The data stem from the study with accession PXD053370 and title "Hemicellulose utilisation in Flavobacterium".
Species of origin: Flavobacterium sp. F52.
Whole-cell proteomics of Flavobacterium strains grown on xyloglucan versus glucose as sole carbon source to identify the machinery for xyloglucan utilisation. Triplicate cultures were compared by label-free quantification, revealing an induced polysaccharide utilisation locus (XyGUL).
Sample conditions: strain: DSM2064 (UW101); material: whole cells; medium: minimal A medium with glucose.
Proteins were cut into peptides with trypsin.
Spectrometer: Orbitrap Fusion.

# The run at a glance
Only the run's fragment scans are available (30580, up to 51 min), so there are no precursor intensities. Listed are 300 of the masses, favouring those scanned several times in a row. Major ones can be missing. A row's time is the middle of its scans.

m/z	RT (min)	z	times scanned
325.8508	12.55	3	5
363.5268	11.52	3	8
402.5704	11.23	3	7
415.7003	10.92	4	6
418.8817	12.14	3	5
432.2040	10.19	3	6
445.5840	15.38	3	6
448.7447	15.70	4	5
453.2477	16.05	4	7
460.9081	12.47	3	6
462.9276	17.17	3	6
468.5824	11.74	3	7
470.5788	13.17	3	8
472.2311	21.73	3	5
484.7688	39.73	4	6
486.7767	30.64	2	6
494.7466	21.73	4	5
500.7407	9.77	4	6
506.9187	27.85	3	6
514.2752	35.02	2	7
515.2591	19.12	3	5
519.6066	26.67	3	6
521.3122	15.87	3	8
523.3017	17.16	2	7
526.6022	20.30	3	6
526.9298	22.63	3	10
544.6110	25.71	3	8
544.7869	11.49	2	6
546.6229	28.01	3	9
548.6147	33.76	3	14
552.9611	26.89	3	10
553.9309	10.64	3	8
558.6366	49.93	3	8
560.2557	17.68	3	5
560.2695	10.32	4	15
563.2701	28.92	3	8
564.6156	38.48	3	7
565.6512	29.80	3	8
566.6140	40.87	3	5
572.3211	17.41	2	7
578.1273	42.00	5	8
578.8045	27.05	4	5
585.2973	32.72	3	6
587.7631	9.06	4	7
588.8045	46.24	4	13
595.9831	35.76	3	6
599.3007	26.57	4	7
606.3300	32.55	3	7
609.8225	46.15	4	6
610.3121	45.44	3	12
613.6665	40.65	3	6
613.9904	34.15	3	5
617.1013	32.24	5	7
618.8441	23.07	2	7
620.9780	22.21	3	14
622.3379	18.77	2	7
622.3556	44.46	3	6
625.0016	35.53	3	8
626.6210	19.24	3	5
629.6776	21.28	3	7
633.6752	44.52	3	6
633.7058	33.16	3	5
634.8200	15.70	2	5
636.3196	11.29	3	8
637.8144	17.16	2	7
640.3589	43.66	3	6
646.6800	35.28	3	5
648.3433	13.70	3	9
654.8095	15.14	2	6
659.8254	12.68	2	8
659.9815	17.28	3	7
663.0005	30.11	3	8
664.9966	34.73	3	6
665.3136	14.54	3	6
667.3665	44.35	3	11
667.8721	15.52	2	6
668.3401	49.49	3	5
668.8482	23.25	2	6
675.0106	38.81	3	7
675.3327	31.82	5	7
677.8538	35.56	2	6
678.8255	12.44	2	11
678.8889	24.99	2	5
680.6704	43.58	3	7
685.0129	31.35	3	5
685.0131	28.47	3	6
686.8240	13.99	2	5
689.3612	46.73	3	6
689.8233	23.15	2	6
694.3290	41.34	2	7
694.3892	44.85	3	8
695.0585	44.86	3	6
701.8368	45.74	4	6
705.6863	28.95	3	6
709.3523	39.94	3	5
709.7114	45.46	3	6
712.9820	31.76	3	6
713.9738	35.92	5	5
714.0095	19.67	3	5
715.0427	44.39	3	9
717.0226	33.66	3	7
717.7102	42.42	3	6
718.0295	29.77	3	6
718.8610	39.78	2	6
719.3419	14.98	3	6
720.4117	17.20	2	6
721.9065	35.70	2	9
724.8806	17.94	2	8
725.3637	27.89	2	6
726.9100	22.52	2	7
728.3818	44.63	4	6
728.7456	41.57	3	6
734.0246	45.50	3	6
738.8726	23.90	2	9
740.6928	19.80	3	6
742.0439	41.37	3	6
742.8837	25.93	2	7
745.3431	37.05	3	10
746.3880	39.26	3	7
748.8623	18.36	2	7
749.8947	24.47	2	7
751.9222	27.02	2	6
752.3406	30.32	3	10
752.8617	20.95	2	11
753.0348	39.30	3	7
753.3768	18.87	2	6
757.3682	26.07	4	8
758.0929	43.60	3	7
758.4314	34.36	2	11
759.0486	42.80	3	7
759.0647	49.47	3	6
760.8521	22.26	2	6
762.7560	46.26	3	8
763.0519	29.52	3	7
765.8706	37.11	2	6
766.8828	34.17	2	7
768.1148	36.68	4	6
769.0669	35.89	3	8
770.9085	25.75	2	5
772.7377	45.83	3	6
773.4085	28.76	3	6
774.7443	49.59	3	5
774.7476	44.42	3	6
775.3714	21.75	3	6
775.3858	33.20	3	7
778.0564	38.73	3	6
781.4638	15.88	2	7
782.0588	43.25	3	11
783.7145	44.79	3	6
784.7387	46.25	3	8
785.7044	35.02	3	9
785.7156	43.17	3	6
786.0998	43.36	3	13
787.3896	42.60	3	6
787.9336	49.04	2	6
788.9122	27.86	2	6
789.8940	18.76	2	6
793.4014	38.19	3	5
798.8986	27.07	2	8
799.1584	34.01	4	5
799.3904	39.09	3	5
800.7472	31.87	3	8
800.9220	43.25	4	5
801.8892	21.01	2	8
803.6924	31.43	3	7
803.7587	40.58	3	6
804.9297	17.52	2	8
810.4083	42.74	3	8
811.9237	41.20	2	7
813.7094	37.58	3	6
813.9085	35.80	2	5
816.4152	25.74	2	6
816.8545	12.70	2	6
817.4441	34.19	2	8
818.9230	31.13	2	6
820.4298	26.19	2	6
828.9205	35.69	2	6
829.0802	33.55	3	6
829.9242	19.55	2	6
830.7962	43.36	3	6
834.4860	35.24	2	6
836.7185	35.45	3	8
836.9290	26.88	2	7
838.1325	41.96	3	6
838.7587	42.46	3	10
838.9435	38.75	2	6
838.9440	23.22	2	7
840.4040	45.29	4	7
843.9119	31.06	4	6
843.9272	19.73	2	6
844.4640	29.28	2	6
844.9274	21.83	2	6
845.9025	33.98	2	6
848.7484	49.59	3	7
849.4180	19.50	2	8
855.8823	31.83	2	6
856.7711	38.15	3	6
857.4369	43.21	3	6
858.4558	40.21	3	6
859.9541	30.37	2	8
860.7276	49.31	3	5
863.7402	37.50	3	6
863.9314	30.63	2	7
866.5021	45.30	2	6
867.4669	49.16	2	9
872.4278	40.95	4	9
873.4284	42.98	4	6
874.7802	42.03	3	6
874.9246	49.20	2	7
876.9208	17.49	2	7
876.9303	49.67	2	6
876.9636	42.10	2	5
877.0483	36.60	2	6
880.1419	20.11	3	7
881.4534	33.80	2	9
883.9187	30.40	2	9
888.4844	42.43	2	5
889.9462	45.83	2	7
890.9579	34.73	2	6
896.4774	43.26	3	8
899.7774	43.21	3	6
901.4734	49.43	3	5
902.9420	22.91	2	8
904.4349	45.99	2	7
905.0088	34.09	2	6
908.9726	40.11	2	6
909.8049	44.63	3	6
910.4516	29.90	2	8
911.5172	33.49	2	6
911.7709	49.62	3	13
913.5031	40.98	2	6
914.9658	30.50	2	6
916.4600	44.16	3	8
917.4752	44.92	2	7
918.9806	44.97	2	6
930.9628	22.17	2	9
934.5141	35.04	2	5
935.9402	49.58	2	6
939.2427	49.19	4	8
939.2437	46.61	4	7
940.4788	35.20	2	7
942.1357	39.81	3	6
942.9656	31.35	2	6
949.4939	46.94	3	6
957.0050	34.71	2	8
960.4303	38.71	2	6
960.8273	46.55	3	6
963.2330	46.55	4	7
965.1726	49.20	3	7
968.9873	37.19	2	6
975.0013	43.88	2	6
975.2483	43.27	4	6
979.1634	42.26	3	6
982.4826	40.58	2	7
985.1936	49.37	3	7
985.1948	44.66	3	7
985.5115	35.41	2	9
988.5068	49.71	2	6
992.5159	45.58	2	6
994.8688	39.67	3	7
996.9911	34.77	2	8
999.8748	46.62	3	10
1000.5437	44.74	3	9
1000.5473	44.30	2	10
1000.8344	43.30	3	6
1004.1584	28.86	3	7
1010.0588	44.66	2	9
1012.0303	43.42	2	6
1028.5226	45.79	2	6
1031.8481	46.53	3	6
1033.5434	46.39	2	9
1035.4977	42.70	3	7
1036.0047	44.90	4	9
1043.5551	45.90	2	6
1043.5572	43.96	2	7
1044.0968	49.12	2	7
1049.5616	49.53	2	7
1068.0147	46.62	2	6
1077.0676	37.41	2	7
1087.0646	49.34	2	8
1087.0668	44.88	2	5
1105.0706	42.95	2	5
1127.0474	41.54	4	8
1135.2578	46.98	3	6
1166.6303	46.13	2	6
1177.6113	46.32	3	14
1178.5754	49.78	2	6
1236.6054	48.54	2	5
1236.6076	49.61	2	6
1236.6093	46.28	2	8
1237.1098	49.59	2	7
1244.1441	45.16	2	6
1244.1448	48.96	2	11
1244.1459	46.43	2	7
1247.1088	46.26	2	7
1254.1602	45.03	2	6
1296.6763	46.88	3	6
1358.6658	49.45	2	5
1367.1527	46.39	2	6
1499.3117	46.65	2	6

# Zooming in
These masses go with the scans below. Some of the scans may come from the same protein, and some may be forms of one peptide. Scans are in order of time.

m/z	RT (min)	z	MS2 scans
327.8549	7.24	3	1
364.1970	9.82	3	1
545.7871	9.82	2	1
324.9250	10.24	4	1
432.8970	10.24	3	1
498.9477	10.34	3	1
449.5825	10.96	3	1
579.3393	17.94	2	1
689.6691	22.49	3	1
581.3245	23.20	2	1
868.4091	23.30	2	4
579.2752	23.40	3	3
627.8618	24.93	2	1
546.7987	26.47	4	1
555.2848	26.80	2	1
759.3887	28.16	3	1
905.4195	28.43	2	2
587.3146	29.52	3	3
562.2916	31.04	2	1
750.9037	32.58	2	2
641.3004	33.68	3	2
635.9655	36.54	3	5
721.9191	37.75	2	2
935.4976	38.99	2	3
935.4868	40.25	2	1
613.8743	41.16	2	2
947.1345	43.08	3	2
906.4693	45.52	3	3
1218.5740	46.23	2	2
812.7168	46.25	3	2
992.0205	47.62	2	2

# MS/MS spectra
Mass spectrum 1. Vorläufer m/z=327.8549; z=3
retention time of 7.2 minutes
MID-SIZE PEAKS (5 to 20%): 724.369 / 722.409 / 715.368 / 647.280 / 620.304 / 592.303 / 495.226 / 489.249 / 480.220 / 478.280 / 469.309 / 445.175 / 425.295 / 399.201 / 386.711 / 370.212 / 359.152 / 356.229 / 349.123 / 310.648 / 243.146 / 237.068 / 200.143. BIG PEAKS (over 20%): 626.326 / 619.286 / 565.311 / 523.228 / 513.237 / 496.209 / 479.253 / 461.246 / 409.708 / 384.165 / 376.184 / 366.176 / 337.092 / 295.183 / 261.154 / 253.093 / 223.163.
Top candidate: KNIIHDNK (prob. 0.90)
Source protein: Small ribosomal subunit protein bS20 (rpsT, A0A444W4S2, Flavobacterium anhuiense)
Assigned peaks:
y4+ 513.237
y3+ 376.184
y5+ 626.326
internal IHD 366.176
b7-NH3++ 409.708
y4-NH3+ 496.209
internal HD 253.093
y2+ 261.154
y3-NH3+ 359.152
y6++ 370.212
b3+ 356.229
b4+ 469.309
internal NIIH 478.280
internal IHDN 480.220
y4-H2O+ 495.226
b2+ 243.146

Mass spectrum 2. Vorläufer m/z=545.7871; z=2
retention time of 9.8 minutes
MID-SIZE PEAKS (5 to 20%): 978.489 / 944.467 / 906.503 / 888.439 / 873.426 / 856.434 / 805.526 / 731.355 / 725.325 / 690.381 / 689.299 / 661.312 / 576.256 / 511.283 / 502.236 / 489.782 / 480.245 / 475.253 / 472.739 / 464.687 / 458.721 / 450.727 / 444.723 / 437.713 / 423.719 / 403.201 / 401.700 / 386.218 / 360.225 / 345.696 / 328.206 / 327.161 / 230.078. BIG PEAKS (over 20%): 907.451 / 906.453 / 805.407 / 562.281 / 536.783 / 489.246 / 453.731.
Top candidate: LATDKSDAAAK (prob. 0.99)
Source protein: Small ribosomal subunit protein bS20 (rpsT, A0A444W4S2, Flavobacterium anhuiense)
Assigned peaks:
y10++ 489.246
y6+ 562.281
y9++ 453.731
parent-H2O++ 536.783
y8+ 805.407
y9+ 906.453
y9+ 13C 907.451
b7+ 731.355
b9+ 873.426
b8++ 401.700
y10-H2O++ 480.245
y7++ 345.696
y9-H2O++ 444.723
b10++ 472.739
y9-H2O+ 888.439
y4+ 360.225
y7+ 690.381
y5+ 475.253
b10+ 944.467
b5-H2O+ 511.283
y8++ 403.201

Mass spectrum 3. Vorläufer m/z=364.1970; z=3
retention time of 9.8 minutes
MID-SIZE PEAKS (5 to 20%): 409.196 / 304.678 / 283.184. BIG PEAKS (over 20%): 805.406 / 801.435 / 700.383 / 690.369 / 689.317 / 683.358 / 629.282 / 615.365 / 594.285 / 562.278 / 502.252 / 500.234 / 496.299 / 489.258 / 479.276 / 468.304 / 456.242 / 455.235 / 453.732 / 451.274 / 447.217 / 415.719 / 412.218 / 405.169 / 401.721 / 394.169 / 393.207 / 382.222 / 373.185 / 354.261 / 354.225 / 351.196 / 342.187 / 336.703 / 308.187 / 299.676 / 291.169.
Same neutral mass as scan 2, at another charge and at about the same time. Shared peaks include that scan's y6+, y7+, y8+, y9++ and y10++.
Top candidate: LATDKSDAAAK (prob. 0.90)
Source protein: Small ribosomal subunit protein bS20 (rpsT, A0A444W4S2, Flavobacterium anhuiense)
Assigned peaks:
y7+ 690.369
y9++ 453.732
y10++ 489.258
y8+ 805.406
y6+ 562.278

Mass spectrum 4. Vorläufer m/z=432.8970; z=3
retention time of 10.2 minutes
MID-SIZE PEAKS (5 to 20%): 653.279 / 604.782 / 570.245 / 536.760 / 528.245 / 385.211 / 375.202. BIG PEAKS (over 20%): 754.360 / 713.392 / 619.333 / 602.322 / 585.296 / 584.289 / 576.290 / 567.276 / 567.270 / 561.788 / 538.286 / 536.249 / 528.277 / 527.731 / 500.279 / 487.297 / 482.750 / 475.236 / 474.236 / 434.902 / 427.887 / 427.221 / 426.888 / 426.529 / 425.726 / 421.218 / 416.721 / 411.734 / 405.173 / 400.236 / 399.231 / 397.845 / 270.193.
Top candidate: RLEEGKHNWK (prob. 0.99)
Assigned peaks:
b5+ 585.296
b7-H2O++ 416.721
b4+ 528.277
b9-NH3++ 567.276
y4-NH3+ 567.270
b6+ 713.392
y9-H2O++ 561.788
b8++ 482.750
y4+ 584.289
a4+ 500.279
b8-NH3++ 474.236
b2+ 270.193
parent-NH3+++ 427.221
b3+ 399.231
parent-H2O+++ 426.888
b7++ 425.726
y6++ 385.211

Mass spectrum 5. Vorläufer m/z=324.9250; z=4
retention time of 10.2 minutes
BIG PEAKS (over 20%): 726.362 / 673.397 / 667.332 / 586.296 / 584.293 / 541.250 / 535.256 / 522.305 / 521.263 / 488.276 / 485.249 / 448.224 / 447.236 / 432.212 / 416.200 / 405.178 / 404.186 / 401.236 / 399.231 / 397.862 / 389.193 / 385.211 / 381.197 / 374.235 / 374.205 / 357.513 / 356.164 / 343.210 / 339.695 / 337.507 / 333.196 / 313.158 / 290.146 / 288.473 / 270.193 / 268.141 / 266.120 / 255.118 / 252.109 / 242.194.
The same neutral mass as scan 4, at another charge and at about the same time. Recurring here: scan 4's b2+, b3+, y4+ and y6++.
Top candidate: RLEEGKHNWK (prob. 0.99)
Assigned peaks:
b2+ 270.193
b3+ 399.231
y3+ 447.236
y2+ 333.196
a2+ 242.194
y4+ 584.293
y6++ 385.211

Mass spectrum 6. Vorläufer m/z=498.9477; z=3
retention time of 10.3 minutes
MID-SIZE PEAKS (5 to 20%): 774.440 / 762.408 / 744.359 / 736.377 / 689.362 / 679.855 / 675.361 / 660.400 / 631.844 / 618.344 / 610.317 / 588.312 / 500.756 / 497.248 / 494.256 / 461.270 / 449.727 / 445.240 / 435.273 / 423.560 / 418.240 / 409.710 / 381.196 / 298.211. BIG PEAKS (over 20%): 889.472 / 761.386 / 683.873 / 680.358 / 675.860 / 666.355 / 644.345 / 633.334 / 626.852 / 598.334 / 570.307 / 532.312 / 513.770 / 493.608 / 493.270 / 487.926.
Compared with scan 1, this peptide measures about 513.28 Da heavier. Moved by the same mass, divided by the ion's charge: scan 1's y2+ to 774.440 (y7+ here), y3+ to 889.472 (y8+ here), y6++ to 626.852 (y11++ here).
Top candidate: KNIIHDNKASNLK (prob. 0.99)
Source protein: Small ribosomal subunit protein bS20 (rpsT, A0A444W4S2, Flavobacterium anhuiense)
Assigned peaks:
y12++ 683.873
parent-NH3+++ 13C 493.608
parent-NH3+++ 493.270
y10++ 570.307
y9++ 513.770
y11++ 626.852
y5+ 532.312
y8+ 889.472
y12-NH3++ 13C 675.860
b12-NH3++ 666.355
y12-NH3++ 675.361
y7+ 774.440
b7-NH3++ 409.710
y8++ 445.240
y11-NH3++ 618.344
y4+ 461.270
y6+ 660.400
Probably mixed in: HAILYHQSQKDR [z=3] - y3+ 418.240, b4+ 435.273, b5+ 598.334, y5+ 633.334, y6+ 761.386

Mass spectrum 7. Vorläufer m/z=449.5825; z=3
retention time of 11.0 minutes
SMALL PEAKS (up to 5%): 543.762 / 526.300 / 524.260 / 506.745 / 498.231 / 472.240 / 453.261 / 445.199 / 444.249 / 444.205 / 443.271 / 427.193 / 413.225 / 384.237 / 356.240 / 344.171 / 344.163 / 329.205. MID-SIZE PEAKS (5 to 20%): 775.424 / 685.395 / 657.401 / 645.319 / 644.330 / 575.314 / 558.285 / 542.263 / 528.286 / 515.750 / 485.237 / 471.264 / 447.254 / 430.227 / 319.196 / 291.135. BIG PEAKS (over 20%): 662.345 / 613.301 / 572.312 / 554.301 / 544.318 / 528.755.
Top candidate: IRGGSTISQQTAK (prob. 0.99)
Source protein: Biosynthetic peptidoglycan transglycosylase (mtgA, A0ABY0M2Q3, Flavobacterium anhuiense)
Assigned peaks:
b6+ 572.312
y6+ 662.345
a6+ 544.318
b6-H2O+ 554.301
b7+ 685.395
a7+ 657.401
y5+ 575.314
b5+ 471.264
y4+ 447.254
y6-NH3+ 645.319
y7+ 775.424
y5-NH3+ 558.285
y4-NH3+ 430.227
y3+ 319.196
y6-H2O+ 644.330
b4+ 384.237
internal SQQT 445.199
a5+ 443.271
a4+ 356.240

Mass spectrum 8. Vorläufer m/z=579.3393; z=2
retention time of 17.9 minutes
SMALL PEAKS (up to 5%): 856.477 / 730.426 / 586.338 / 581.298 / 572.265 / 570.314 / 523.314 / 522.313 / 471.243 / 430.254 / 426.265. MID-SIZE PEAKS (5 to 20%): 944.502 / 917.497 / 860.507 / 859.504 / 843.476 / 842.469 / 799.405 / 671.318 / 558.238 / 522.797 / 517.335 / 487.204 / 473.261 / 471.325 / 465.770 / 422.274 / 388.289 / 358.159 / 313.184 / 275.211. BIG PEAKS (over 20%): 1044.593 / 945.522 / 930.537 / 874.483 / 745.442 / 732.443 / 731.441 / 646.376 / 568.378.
Top candidate: IVAEVEEIKK (prob. 0.70); else IVAEVEELKK (prob. 0.30)
Source protein: UDP-3-O-acylglucosamine N-acyltransferase (lpxD, A0A444VYJ1, Flavobacterium anhuiense)
Assigned peaks, assuming the first:
y8+ 945.522
y7+ 874.483
y6+ 745.442
y9+ 1044.593
y5+ 646.376
y9++ 522.797
y4+ 517.335
y3+ 388.289
y2+ 275.211
internal EVE 358.159
y8++ 473.261
internal EVEE 487.204
y7-H2O+ 856.477
internal VEEI 471.243
Probably mixed in: ILAQYPPVKK [z=2] - y4+ 471.325, y5+ 568.378, y6+ 731.441, y7+ 859.504, y8+ 930.537

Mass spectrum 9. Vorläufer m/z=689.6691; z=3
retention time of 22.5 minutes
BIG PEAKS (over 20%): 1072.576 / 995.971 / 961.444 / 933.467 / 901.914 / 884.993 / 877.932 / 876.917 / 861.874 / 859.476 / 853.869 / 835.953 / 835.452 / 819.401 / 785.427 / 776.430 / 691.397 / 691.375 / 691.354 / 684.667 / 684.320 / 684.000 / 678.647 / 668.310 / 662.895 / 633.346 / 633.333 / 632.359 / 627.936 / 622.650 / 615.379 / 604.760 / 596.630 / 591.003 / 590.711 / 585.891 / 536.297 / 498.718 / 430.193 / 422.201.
Top candidate: SNLDDAKHDPDNITADVVK (prob. 0.90)
Assigned peaks:
y16++ 876.917
b11++ 604.760
y17++ 933.467
b9++ 498.718
y10++ 536.297
b16++ 861.874
parent-NH3+++ 684.000
b4+ 430.193
y6+ 632.359
y15++ 819.401
y8+ 859.476

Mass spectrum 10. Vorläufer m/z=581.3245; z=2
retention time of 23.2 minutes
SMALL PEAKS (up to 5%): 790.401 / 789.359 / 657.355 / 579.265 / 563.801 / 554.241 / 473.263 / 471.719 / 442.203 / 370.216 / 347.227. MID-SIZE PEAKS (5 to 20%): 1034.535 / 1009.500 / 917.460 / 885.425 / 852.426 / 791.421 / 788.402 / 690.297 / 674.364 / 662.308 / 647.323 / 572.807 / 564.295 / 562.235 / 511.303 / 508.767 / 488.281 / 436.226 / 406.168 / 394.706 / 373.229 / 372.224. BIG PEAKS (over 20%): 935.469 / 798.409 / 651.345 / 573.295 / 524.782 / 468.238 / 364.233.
Top candidate: LLHFYNQVK (prob. 0.99)
Source protein: UDP-3-O-acylglucosamine N-acyltransferase (lpxD, A0A444VYJ1, Flavobacterium anhuiense)
Assigned peaks:
y7++ 468.238
y6+ 798.409
y5+ 651.345
b3+ 364.233
y8++ 524.782
y7+ 935.469
b6+ 788.402
y4+ 488.281
internal YNQ 406.168
b6++ 394.706
internal HFYN 562.235
parent-NH3++ 572.807
b4+ 511.303
b5+ 674.364

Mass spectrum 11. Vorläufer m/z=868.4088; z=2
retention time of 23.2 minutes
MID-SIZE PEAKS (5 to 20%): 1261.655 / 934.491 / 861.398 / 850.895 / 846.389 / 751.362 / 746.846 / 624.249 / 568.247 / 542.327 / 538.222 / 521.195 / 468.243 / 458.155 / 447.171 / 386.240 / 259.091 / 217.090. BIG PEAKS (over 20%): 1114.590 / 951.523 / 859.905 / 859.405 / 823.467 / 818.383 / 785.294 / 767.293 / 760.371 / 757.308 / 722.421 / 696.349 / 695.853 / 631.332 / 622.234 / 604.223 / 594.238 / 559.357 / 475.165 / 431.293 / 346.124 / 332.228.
Top candidate: TDEEFYQTYQVGKK (prob. 0.99)
Assigned peaks:
parent-NH3++ 859.905
b4+ 475.165
y8+ 951.523
b5+ 622.234
y9+ 1114.590
y7+ 823.467
y12++ 760.371
b6+ 785.294
y6+ 722.421
b3+ 346.124
y3+ 332.228
y10++ 631.332
y5+ 559.357
parent-H2O++ 859.405
b6-H2O+ 767.293
y4+ 431.293
b5-H2O+ 604.223
a5+ 594.238
y11++ 695.853
y12-H2O++ 751.362
internal EE 259.091
a4+ 447.171
y8-NH3+ 934.491
y5-NH3+ 542.327
y10+ 1261.655

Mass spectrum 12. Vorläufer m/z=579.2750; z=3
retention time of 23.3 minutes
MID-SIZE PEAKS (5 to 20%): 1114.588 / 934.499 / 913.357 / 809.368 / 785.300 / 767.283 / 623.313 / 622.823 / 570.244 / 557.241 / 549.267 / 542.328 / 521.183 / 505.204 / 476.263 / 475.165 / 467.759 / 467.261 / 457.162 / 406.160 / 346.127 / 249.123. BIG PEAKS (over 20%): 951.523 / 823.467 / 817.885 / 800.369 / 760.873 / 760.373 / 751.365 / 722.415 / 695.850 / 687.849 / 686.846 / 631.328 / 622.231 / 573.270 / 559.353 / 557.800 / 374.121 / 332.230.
Same neutral mass as scan 11, at another charge and at about the same time. Recurring here: scan 11's y5+, y6+, y7+, y8+, y9+, y10++, y11++ and y12++.
Top candidate: TDEEFYQTYQVGKK (prob. 0.99)
Assigned peaks:
y7+ 823.467
y12++ 13C 760.873
y6+ 722.415
y12++ 760.373
y5+ 559.353
y13++ 817.885
y8+ 951.523
y11++ 695.850
y10++ 631.328
y12-H2O++ 751.365
y9++ 557.800
internal DEE 374.121
y3+ 332.230
b5+ 622.231
y11-H2O++ 686.846
parent-H2O+++ 573.270
internal DEEF 521.183
b4+ 475.165
b4-H2O+ 457.162
internal EEF 406.160
y5-NH3+ 542.328
b6+ 785.300
y8-NH3++ 467.759
y9+ 1114.588
y8-NH3+ 934.499
y8++ 476.263
b3+ 346.127
b7+ 913.357
y8-H2O++ 467.261
y13-NH3++ 809.368
y10-NH3++ 622.823
b6-H2O+ 767.283

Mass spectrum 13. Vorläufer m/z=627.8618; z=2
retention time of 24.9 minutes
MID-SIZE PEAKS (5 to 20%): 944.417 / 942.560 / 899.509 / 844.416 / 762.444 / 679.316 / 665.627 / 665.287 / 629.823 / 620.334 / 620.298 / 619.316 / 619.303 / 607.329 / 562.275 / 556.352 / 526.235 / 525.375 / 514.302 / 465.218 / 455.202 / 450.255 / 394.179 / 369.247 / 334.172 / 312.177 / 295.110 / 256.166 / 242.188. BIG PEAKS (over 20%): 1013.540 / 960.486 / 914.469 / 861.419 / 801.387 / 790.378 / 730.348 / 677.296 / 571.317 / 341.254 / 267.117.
Top candidate: IKVIAPNGWEK (prob. 0.99)
Source protein: GH25 family protein (SAMN02927916_1636, A0ABY0LK23, Flavobacterium anhuiense)
Assigned peaks:
y6+ 730.348
y8+ 914.469
y9+ 1013.540
y7+ 801.387
y10++ 571.317
b3+ 341.254
b5+ 525.375
b2+ 242.188
internal PNGW 455.202

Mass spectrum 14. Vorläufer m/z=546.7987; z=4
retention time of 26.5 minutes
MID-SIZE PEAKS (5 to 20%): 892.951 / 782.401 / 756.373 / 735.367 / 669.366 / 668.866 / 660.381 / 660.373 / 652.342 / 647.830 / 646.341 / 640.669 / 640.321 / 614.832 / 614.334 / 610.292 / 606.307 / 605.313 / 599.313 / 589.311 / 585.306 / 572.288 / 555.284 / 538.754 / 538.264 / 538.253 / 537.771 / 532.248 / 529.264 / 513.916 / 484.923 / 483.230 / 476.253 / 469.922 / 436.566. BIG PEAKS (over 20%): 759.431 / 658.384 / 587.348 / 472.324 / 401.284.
Top candidate: TKLDNYLHKNPTTADALLR (prob. 0.99)
Assigned peaks:
y7+ 759.431
y4+ 472.324
y5+ 587.348
y6+ 658.384
y3+ 401.284
y12++ 13C 669.366
y12++ 668.866
b6+ 735.367
y17+++ 652.342
b10-H2O++ 605.313

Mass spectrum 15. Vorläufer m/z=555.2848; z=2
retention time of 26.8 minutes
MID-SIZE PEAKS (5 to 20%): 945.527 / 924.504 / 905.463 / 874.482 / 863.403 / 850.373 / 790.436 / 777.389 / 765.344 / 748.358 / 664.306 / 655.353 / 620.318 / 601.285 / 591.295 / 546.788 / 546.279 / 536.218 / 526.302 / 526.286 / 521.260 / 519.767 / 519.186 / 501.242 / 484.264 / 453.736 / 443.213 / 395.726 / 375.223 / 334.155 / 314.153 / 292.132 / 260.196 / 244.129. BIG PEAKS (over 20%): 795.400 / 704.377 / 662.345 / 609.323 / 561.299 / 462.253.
Top candidate: ADKWFSDLK (prob. 0.99)
Source protein: GH25 family protein (SAMN02927916_1636, A0ABY0LK23, Flavobacterium anhuiense)
Assigned peaks:
y6+ 795.400
y5+ 609.323
y4+ 462.253
b7+ 850.373
parent-H2O++ 546.279
b4+ 501.242
y8++ 519.767
y6-H2O+ 777.389
y3+ 375.223
internal DK 244.129
internal WF 334.155
y7-NH3++ 453.736
y2+ 260.196

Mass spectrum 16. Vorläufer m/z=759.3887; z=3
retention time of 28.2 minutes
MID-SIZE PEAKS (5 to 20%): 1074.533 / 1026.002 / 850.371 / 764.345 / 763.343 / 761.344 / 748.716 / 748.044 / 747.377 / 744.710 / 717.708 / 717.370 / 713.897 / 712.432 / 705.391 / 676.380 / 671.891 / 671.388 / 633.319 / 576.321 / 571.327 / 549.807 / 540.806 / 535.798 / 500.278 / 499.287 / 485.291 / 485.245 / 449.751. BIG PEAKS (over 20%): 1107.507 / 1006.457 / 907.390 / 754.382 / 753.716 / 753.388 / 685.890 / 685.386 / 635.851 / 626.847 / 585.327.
Top candidate: KPTGISKGEVTATVGSYDFYR (prob. 0.99)
Assigned peaks:
y7+ 907.390
parent-NH3+++ 753.716
b13++ 635.851
parent-H2O+++ 753.388
b12++ 585.327
b14++ 13C 685.890
b14++ 685.386
y8+ 1006.457
b13-H2O++ 626.847
y9+ 1107.507
b14-H2O++ 676.380
b11++ 549.807
b10++ 499.287
y6+ 850.371
y20++ 1074.533
b12-H2O++ 576.321
b9++ 449.751
b15++ 713.897
b11-H2O++ 540.806
y19++ 1026.002
b7+ 712.432
y3+ 485.245
y5+ 763.343

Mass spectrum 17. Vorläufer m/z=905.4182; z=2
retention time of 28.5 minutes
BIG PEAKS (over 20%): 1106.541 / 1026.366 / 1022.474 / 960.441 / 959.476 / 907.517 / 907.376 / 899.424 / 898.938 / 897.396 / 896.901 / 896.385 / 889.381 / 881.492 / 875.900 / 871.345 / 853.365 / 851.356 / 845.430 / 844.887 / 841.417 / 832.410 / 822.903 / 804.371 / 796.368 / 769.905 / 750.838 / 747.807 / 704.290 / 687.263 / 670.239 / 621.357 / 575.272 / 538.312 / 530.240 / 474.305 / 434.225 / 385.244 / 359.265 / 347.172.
Top candidate: AFQNNEFNNEENVLK (prob. 0.90)
Assigned peaks:
y13++ 796.368
parent-NH3++ 13C 897.396
y3+ 359.265
b6+ 704.290
parent-NH3++ 896.901
b7+ 851.356
y9+ 1106.541
y7+ 845.430
b6-NH3+ 687.263
b3+ 347.172
y8+ 959.476

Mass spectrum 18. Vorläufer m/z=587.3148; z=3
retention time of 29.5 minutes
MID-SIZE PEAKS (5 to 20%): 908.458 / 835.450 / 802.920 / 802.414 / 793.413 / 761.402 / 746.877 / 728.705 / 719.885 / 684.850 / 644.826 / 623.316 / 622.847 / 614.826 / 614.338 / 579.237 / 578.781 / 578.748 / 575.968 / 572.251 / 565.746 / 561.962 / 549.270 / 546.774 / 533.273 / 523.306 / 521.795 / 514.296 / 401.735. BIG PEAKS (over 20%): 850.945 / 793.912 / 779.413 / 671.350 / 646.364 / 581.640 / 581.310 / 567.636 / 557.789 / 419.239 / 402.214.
Top candidate: RINRPSQFDLNPFR (prob. 0.99)
Assigned peaks:
parent-NH3+++ 581.640
b9++ 557.789
b11++ 671.350
y5+ 646.364
parent-H2O+++ 581.310
y13-NH3++ 793.912
y3-NH3+ 402.214
y3+ 419.239
b13++ 793.413
y4+ 533.273
y13++ 13C 802.920
y7+ 908.458
b10++ 614.338
b7-NH3+ 835.450
b4-NH3+ 523.306
b12++ 719.885
y13++ 802.414
b9-NH3++ 549.270
y6+ 761.402

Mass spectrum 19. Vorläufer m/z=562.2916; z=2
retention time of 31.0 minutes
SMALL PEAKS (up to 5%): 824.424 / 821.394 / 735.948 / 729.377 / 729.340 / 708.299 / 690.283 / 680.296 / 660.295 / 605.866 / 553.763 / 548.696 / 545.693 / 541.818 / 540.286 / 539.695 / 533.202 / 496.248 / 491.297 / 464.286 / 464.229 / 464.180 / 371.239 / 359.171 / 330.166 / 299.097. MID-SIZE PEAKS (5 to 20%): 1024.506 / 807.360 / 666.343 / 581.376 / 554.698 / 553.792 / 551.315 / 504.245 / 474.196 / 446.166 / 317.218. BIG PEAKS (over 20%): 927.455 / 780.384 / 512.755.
Top candidate: VPFNDSFIGK (prob. 0.99)
Assigned peaks:
y9++ 512.755
y7+ 780.384
y8+ 927.455
y9+ 1024.506
internal PFND 474.196
y6+ 666.343
y3+ 317.218
y5+ 551.315
y9-NH3++ 504.245
b7+ 807.360
internal PFNDSF 708.299
y4+ 464.286
y8++ 464.229
internal PFN 359.171
b6+ 660.295

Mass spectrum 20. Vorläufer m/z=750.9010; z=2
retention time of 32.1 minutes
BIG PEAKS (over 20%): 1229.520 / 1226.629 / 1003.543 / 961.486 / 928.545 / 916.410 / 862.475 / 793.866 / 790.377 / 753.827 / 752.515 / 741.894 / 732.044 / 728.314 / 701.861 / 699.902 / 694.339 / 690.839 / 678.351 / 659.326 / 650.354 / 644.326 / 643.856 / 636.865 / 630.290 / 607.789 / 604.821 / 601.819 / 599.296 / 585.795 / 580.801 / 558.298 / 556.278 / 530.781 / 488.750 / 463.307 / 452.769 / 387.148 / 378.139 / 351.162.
Top candidate: GRDVQSIVEELQK (prob. 0.60); else other (prob. 0.40)
Assigned peaks:
b11-H2O++ 604.821
parent-H2O++ 741.894
b11+ 1226.629
b5+ 556.278

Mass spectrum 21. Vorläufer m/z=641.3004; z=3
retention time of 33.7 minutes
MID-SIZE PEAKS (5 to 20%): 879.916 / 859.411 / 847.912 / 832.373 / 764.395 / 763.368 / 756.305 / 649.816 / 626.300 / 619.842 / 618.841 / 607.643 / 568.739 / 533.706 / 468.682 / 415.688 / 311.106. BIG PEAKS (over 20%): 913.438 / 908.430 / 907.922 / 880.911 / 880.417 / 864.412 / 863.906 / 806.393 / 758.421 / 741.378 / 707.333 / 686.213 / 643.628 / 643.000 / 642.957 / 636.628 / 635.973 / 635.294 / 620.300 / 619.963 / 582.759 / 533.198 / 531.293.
Top candidate: YM(ox)MEDIHEVGGIPGVMK (prob. 0.90)
Assigned peaks:
y15++ 806.393
parent-CH4SO+++ 13C 620.300
parent-CH4SO+++ 619.963
y16++ 13C2 880.911
parent-H2O+++ 635.294
y16++ 13C 880.417
b8++ 533.198
y8+ 758.421
y5+ 531.293
b5+ 686.213
b7++ 468.682
y12++ 618.841
y16++ 879.916
b2+ 311.106
y16-CH4SO++ 847.912

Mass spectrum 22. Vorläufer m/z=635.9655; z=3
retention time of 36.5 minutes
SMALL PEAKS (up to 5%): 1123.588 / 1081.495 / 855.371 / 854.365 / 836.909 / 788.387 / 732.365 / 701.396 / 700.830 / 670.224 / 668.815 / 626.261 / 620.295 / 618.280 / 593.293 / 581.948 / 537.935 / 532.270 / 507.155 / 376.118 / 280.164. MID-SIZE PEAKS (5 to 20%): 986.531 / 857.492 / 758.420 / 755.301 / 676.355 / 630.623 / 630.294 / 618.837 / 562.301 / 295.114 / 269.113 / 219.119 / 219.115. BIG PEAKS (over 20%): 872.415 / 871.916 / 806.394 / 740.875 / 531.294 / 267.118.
Relative to scan 21, the neutral mass is about 16.00 Da lighter. Shared peaks include that scan's y5+, y8+, y12++ and y15++. Shifted by that mass, divided by the ion's charge: that scan's b5+ to 670.224, y16++ to 871.916.
Top candidate: YMMEDIHEVGGIPGVMK (prob. 0.99)
Assigned peaks:
y15++ 806.394
y5+ 531.294
y16++ 13C 872.415
a2+ 267.118
y16++ 871.916
y14++ 740.875
y8+ 758.420
parent-NH3+++ 13C 630.623
b2+ 295.114
y11++ 562.301
y13++ 676.355
y12++ 618.837
y9+ 857.492
parent-NH3+++ 630.294
y10+ 986.531
internal MED 376.118
y15+++ 537.935
y7+ 701.396
b5+ 670.224
y14-NH3++ 732.365
y11+ 1123.588
internal MMED 507.155

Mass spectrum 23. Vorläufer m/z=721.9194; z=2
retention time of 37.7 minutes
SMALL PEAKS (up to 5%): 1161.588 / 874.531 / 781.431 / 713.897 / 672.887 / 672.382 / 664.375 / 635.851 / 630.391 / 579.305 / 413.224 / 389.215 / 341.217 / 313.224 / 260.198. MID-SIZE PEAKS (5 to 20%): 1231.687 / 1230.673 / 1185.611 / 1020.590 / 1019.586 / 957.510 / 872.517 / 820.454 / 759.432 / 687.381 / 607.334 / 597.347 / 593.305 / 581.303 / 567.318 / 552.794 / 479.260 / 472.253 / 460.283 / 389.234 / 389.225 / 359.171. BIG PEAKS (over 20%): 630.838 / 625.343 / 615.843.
Top candidate: VIPNFIELDKVR (prob. 0.99)
Assigned peaks:
y10++ 615.843
y6+ 759.432
y10-NH3++ 607.334
y7+ 872.517
y9++ 567.318
internal IPNF 472.253
internal PNF 359.171
y8+ 1019.586
y10+ 1230.673
y11++ 13C 672.887
y11++ 672.382
y5+ 630.391
Probably mixed in: ALVGFHVGGFAEIK [z=2] - y2+ 260.198, b4+ 341.217, b6+ 625.343, b8+ 781.431, y8+ 820.454, y9+ 957.510

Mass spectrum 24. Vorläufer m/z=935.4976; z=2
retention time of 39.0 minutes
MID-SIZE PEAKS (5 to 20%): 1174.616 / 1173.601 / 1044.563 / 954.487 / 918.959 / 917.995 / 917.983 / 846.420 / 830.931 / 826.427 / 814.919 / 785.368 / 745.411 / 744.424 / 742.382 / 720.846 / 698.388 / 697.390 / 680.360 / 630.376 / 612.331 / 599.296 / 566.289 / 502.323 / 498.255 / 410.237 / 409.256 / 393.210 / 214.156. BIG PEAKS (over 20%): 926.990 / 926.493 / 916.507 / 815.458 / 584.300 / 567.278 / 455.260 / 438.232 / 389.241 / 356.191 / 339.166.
Top candidate: QINVELEQTANQLIEK (prob. 0.99)
Assigned peaks:
parent-NH3++ 926.990
parent-H2O++ 926.493
b5-NH3+ 567.278
y8+ 916.507
y7+ 815.458
b4+ 455.260
b5+ 584.300
b4-NH3+ 438.232
b3+ 356.191
y3+ 389.241
b3-NH3+ 339.166
a2+ 214.156
y6+ 744.424
y5+ 630.376
y9+ 1044.563
b7+ 826.427
b6-NH3+ 680.360
b6+ 697.390
y4+ 502.323
y10+ 1173.601
b8+ 954.487
b5-H2O+ 566.289
y14++ 814.919

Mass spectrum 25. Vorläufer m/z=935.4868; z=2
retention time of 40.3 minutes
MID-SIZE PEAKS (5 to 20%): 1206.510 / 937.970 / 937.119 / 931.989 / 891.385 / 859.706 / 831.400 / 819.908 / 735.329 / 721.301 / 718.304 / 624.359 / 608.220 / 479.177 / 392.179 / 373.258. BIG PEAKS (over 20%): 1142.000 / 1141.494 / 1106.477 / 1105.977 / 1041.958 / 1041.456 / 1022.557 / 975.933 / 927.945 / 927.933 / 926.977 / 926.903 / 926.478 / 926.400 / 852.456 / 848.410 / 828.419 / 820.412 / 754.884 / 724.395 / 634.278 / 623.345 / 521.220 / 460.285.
Top candidate: TLFSGDNLGLQTYSVVR (prob. 0.99)
Assigned peaks:
y9+ 1022.557
y15++ 828.419
y7+ 852.456
y6+ 724.395
parent-NH3++ 926.977
y4+ 460.285
y14++ 754.884
b8+ 848.410
y5+ 623.345
parent-H2O++ 926.478
a8+ 820.412
b7-NH3+ 718.304
y3+ 373.258
b7+ 735.329
y15-NH3++ 819.908

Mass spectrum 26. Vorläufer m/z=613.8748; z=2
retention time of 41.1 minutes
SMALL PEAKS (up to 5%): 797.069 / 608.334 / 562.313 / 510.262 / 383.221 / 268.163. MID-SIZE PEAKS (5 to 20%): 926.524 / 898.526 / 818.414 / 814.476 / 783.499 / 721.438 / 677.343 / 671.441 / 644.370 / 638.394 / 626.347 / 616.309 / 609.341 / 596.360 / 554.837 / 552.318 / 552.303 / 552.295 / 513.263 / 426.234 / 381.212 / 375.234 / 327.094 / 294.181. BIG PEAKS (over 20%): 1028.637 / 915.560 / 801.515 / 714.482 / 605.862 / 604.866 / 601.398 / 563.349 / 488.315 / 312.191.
Top candidate: TPLNSILLLSR (prob. 0.99)
Source protein: histidine kinase (barA_2, A0AAC9D404, Flavobacterium anhuiense)
Assigned peaks:
y10++ 563.349
y8+ 915.560
y7+ 801.515
y5+ 601.398
parent-H2O++ 604.866
y9+ 1028.637
y6+ 714.482
y4+ 488.315
b3+ 312.191
y10-NH3++ 554.837
b5+ 513.263
b6+ 626.347
b4+ 426.234
y7-H2O+ 783.499
b3-H2O+ 294.181
y8-NH3+ 898.526
y3+ 375.234
b6-H2O+ 608.334

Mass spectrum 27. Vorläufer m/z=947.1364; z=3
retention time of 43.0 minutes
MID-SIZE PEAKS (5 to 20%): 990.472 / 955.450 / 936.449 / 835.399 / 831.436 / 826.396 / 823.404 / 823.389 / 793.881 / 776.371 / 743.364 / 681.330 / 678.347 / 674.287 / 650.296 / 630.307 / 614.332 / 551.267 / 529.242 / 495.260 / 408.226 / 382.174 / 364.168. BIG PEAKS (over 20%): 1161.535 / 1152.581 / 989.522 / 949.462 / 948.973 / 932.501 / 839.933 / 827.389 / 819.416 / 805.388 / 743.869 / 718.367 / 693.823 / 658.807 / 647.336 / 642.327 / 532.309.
Top candidate: FFSFLYGQGNPGAVTTYGLTAN(deam)GNLTK (prob. 0.90); else FFSFLYGQGNPGAVTTYGLTANGN(deam)LTK (prob. 0.05)
Assigned peaks, assuming the first:
y8+ 819.416
y10+ 989.522
y7+ 718.367
y6+ 647.336
y17++ 839.933
b5+ 642.327
b6+ 805.388
y9+ 932.501
y11+ 1152.581
y5+ 532.309
b10+ 1161.535
b4+ 529.242
y10++ 495.260
b3+ 382.174
b3-H2O+ 364.168
a5+ 614.332
b8+ 990.472
y6-NH3+ 630.307

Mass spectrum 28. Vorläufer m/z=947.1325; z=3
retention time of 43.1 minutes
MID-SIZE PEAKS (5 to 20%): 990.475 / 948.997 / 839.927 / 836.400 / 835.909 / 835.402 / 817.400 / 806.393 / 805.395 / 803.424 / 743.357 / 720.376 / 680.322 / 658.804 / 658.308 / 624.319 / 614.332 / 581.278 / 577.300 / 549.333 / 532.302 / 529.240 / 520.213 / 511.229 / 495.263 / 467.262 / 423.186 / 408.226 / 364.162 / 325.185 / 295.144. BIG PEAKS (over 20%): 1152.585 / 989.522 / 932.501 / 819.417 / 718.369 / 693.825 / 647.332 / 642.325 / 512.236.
The same precursor as scan 27 and at about the same time. Recurring here: that scan's y6+, y7+, y8+, y9+, y10+, y10++, y11+ and y17++.
Top candidate: FFSFLYGQGNPGAVTTYGLTAN(deam)GNLTK (prob. 0.95)
Assigned peaks:
y8+ 819.417
y7+ 718.369
y10+ 989.522
y6+ 647.332
y11+ 1152.585
y9+ 932.501
b5+ 642.325
y17++ 839.927
b8+ 990.475
a5+ 614.332
b4-H2O+ 511.229
b3-H2O+ 364.162
y5+ 532.302
internal PGAV 325.185
b6+ 805.395
y10++ 495.263
b2+ 295.144
internal TTYG 423.186
b4+ 529.240
b5-H2O+ 624.319

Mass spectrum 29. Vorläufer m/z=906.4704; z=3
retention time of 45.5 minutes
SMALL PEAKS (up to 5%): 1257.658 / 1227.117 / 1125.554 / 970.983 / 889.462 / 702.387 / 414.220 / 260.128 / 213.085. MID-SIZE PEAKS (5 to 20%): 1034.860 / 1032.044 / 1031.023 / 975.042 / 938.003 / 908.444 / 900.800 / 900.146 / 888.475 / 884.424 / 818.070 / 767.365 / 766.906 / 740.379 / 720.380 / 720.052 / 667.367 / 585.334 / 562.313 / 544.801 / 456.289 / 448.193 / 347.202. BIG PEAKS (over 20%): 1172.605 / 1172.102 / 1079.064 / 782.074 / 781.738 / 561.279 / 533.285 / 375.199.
Top candidate: GFGIWPDAVLEEAPFDFKIEPALR (prob. 0.90)
Assigned peaks:
y19++ 1079.064
y20++ 13C 1172.605
a5+ 533.285
b5+ 561.279
y20++ 1172.102
b4+ 375.199
parent-NH3+++ 900.800
y4+ 456.289
y13++ 766.906
y5+ 585.334
y9++ 544.801
internal PD 213.085
y12++ 702.387

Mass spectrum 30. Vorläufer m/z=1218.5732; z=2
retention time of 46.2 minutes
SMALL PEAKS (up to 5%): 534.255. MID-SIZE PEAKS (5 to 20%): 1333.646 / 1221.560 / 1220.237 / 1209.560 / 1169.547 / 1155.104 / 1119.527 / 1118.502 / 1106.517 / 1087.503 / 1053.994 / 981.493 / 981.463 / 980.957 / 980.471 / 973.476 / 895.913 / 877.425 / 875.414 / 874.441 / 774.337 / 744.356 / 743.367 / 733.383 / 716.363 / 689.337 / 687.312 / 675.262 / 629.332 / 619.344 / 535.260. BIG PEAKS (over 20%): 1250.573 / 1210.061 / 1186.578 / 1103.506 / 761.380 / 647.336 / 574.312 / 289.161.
Top candidate: VTEFGINPDNVFPMWDWVGGR (prob. 0.99)
Assigned peaks:
b7+ 761.380
y9+ 1103.506
b6+ 647.336
parent-NH3++ 1210.061
b11+ 1186.578
y10+ 1250.573
y3+ 289.161
y5+ 574.312
y18++ 1053.994
y6+ 689.337
parent-H2O++ 1209.560
b7-NH3+ 744.356
b6-H2O+ 629.332
b12+ 1333.646
a6+ 619.344
y7+ 875.414
b10+ 1087.503
a7+ 733.383
b11-NH3+ 1169.547
b7-H2O+ 743.367
y19++ 1118.502
y17++ 980.471
b5+ 534.255

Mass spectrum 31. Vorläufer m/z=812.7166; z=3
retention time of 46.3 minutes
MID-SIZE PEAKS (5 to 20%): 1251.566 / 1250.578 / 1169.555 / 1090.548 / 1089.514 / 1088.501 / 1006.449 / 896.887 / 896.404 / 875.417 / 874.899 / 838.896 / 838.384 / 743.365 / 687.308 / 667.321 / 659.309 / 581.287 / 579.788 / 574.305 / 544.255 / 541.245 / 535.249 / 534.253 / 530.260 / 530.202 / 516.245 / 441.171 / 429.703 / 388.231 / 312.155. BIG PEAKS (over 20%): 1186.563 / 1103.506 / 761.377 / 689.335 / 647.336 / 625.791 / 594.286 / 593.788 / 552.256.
The same neutral mass as scan 30, at another charge and at about the same time. Recurring here: scan 30's b6+, b7+, b11+, y5+, y6+, y7+, y9+ and y10+.
Top candidate: VTEFGINPDNVFPMWDWVGGR (prob. 0.99)
Assigned peaks:
y9++ 552.256
y9+ 1103.506
b6+ 647.336
y10++ 625.791
b7+ 761.377
b11+ 1186.563
y6+ 689.335
y7+ 875.417
y8+ 1006.449
internal NPDN 441.171
y14++ 838.384
b3-H2O+ 312.155
b11-NH3+ 1169.555
y4+ 388.231
y7-NH3++ 429.703
y10+ 1250.578
b7-H2O+ 743.365
internal PMWD 530.202
b5-H2O+ 516.245
b5+ 534.253
y5+ 574.305

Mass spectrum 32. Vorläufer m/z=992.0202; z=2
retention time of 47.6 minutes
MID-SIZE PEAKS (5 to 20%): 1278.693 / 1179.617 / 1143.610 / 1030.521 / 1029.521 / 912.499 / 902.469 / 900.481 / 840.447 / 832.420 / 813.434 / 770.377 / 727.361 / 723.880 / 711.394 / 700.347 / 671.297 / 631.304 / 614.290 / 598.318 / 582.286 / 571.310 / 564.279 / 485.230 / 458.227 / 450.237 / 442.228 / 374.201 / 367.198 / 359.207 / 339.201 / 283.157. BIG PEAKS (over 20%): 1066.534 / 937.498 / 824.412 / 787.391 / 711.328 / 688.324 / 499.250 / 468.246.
Top candidate: QAAITNEILEIVGGAEALNG (prob. 0.90)
Assigned peaks:
b7-NH3+ 711.328
b8-NH3+ 824.412
y8+ 688.324
y9+ 787.391
b5-NH3+ 468.246
b9-NH3+ 937.498
b10-NH3+ 1066.534
b4-NH3+ 367.198
b11-NH3+ 1179.617
y8-NH3+ 671.297
y10+ 900.481
y7+ 631.304
internal ITNE 458.227
y4+ 374.201
b12-NH3+ 1278.693
b6-NH3+ 582.286
y5-H2O+ 485.230
y11+ 1029.521

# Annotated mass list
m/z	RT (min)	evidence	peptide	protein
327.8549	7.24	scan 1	KNIIHDNK	rpsT
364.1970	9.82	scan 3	LATDKSDAAAK	rpsT
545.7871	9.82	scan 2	LATDKSDAAAK	rpsT
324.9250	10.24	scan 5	RLEEGKHNWK	-
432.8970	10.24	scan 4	RLEEGKHNWK	-
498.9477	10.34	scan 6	KNIIHDNKASNLK	rpsT
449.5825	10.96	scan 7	IRGGSTISQQTAK	mtgA
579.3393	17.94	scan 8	IVAEVEEIKK (I or L uncertain)	lpxD
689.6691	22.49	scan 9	SNLDDAKHDPDNITADVVK	-
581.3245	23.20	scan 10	LLHFYNQVK	lpxD
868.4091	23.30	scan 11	TDEEFYQTYQVGKK	-
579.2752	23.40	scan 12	TDEEFYQTYQVGKK	-
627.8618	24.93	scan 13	IKVIAPNGWEK	GH25 family protein (A0ABY0LK23)
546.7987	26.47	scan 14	TKLDNYLHKNPTTADALLR	-
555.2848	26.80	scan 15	ADKWFSDLK	GH25 family protein (A0ABY0LK23)
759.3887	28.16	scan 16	KPTGISKGEVTATVGSYDFYR	-
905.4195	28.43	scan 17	AFQNNEFNNEENVLK	-
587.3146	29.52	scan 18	RINRPSQFDLNPFR	-
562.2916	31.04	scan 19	VPFNDSFIGK	-
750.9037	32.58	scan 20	GRDVQSIVEELQK (uncertain)	-
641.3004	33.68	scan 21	YM(ox)MEDIHEVGGIPGVMK	-
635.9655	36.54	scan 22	YMMEDIHEVGGIPGVMK	-
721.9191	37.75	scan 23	VIPNFIELDKVR	-
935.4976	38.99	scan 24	QINVELEQTANQLIEK	-
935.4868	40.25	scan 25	TLFSGDNLGLQTYSVVR	-
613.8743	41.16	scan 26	TPLNSILLLSR	histidine kinase (A0AAC9D404)
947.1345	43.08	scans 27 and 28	FFSFLYGQGNPGAVTTYGLTAN(deam)GNLTK	-
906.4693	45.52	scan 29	GFGIWPDAVLEEAPFDFKIEPALR	-
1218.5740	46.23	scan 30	VTEFGINPDNVFPMWDWVGGR	-
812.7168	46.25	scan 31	VTEFGINPDNVFPMWDWVGGR	-
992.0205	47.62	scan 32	QAAITNEILEIVGGAEALNG	-

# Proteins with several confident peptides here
- Scans 1, 2, 3 and 6: 3 peptides of Small ribosomal subunit protein bS20 (rpsT, A0A444W4S2, Flavobacterium anhuiense). These scans cover residues 37-47 and 61-73 of its 83 residues.
- Scans 8 and 10: 2 peptides of UDP-3-O-acylglucosamine N-acyltransferase (lpxD, A0A444VYJ1, Flavobacterium anhuiense). These scans cover residues 87-95 and 327-336 of its 347 residues.
- Scans 13 and 15: 2 peptides of GH25 family protein (SAMN02927916_1636, A0ABY0LK23, Flavobacterium anhuiense). These scans cover residues 58-66 and 178-188 of its 241 residues.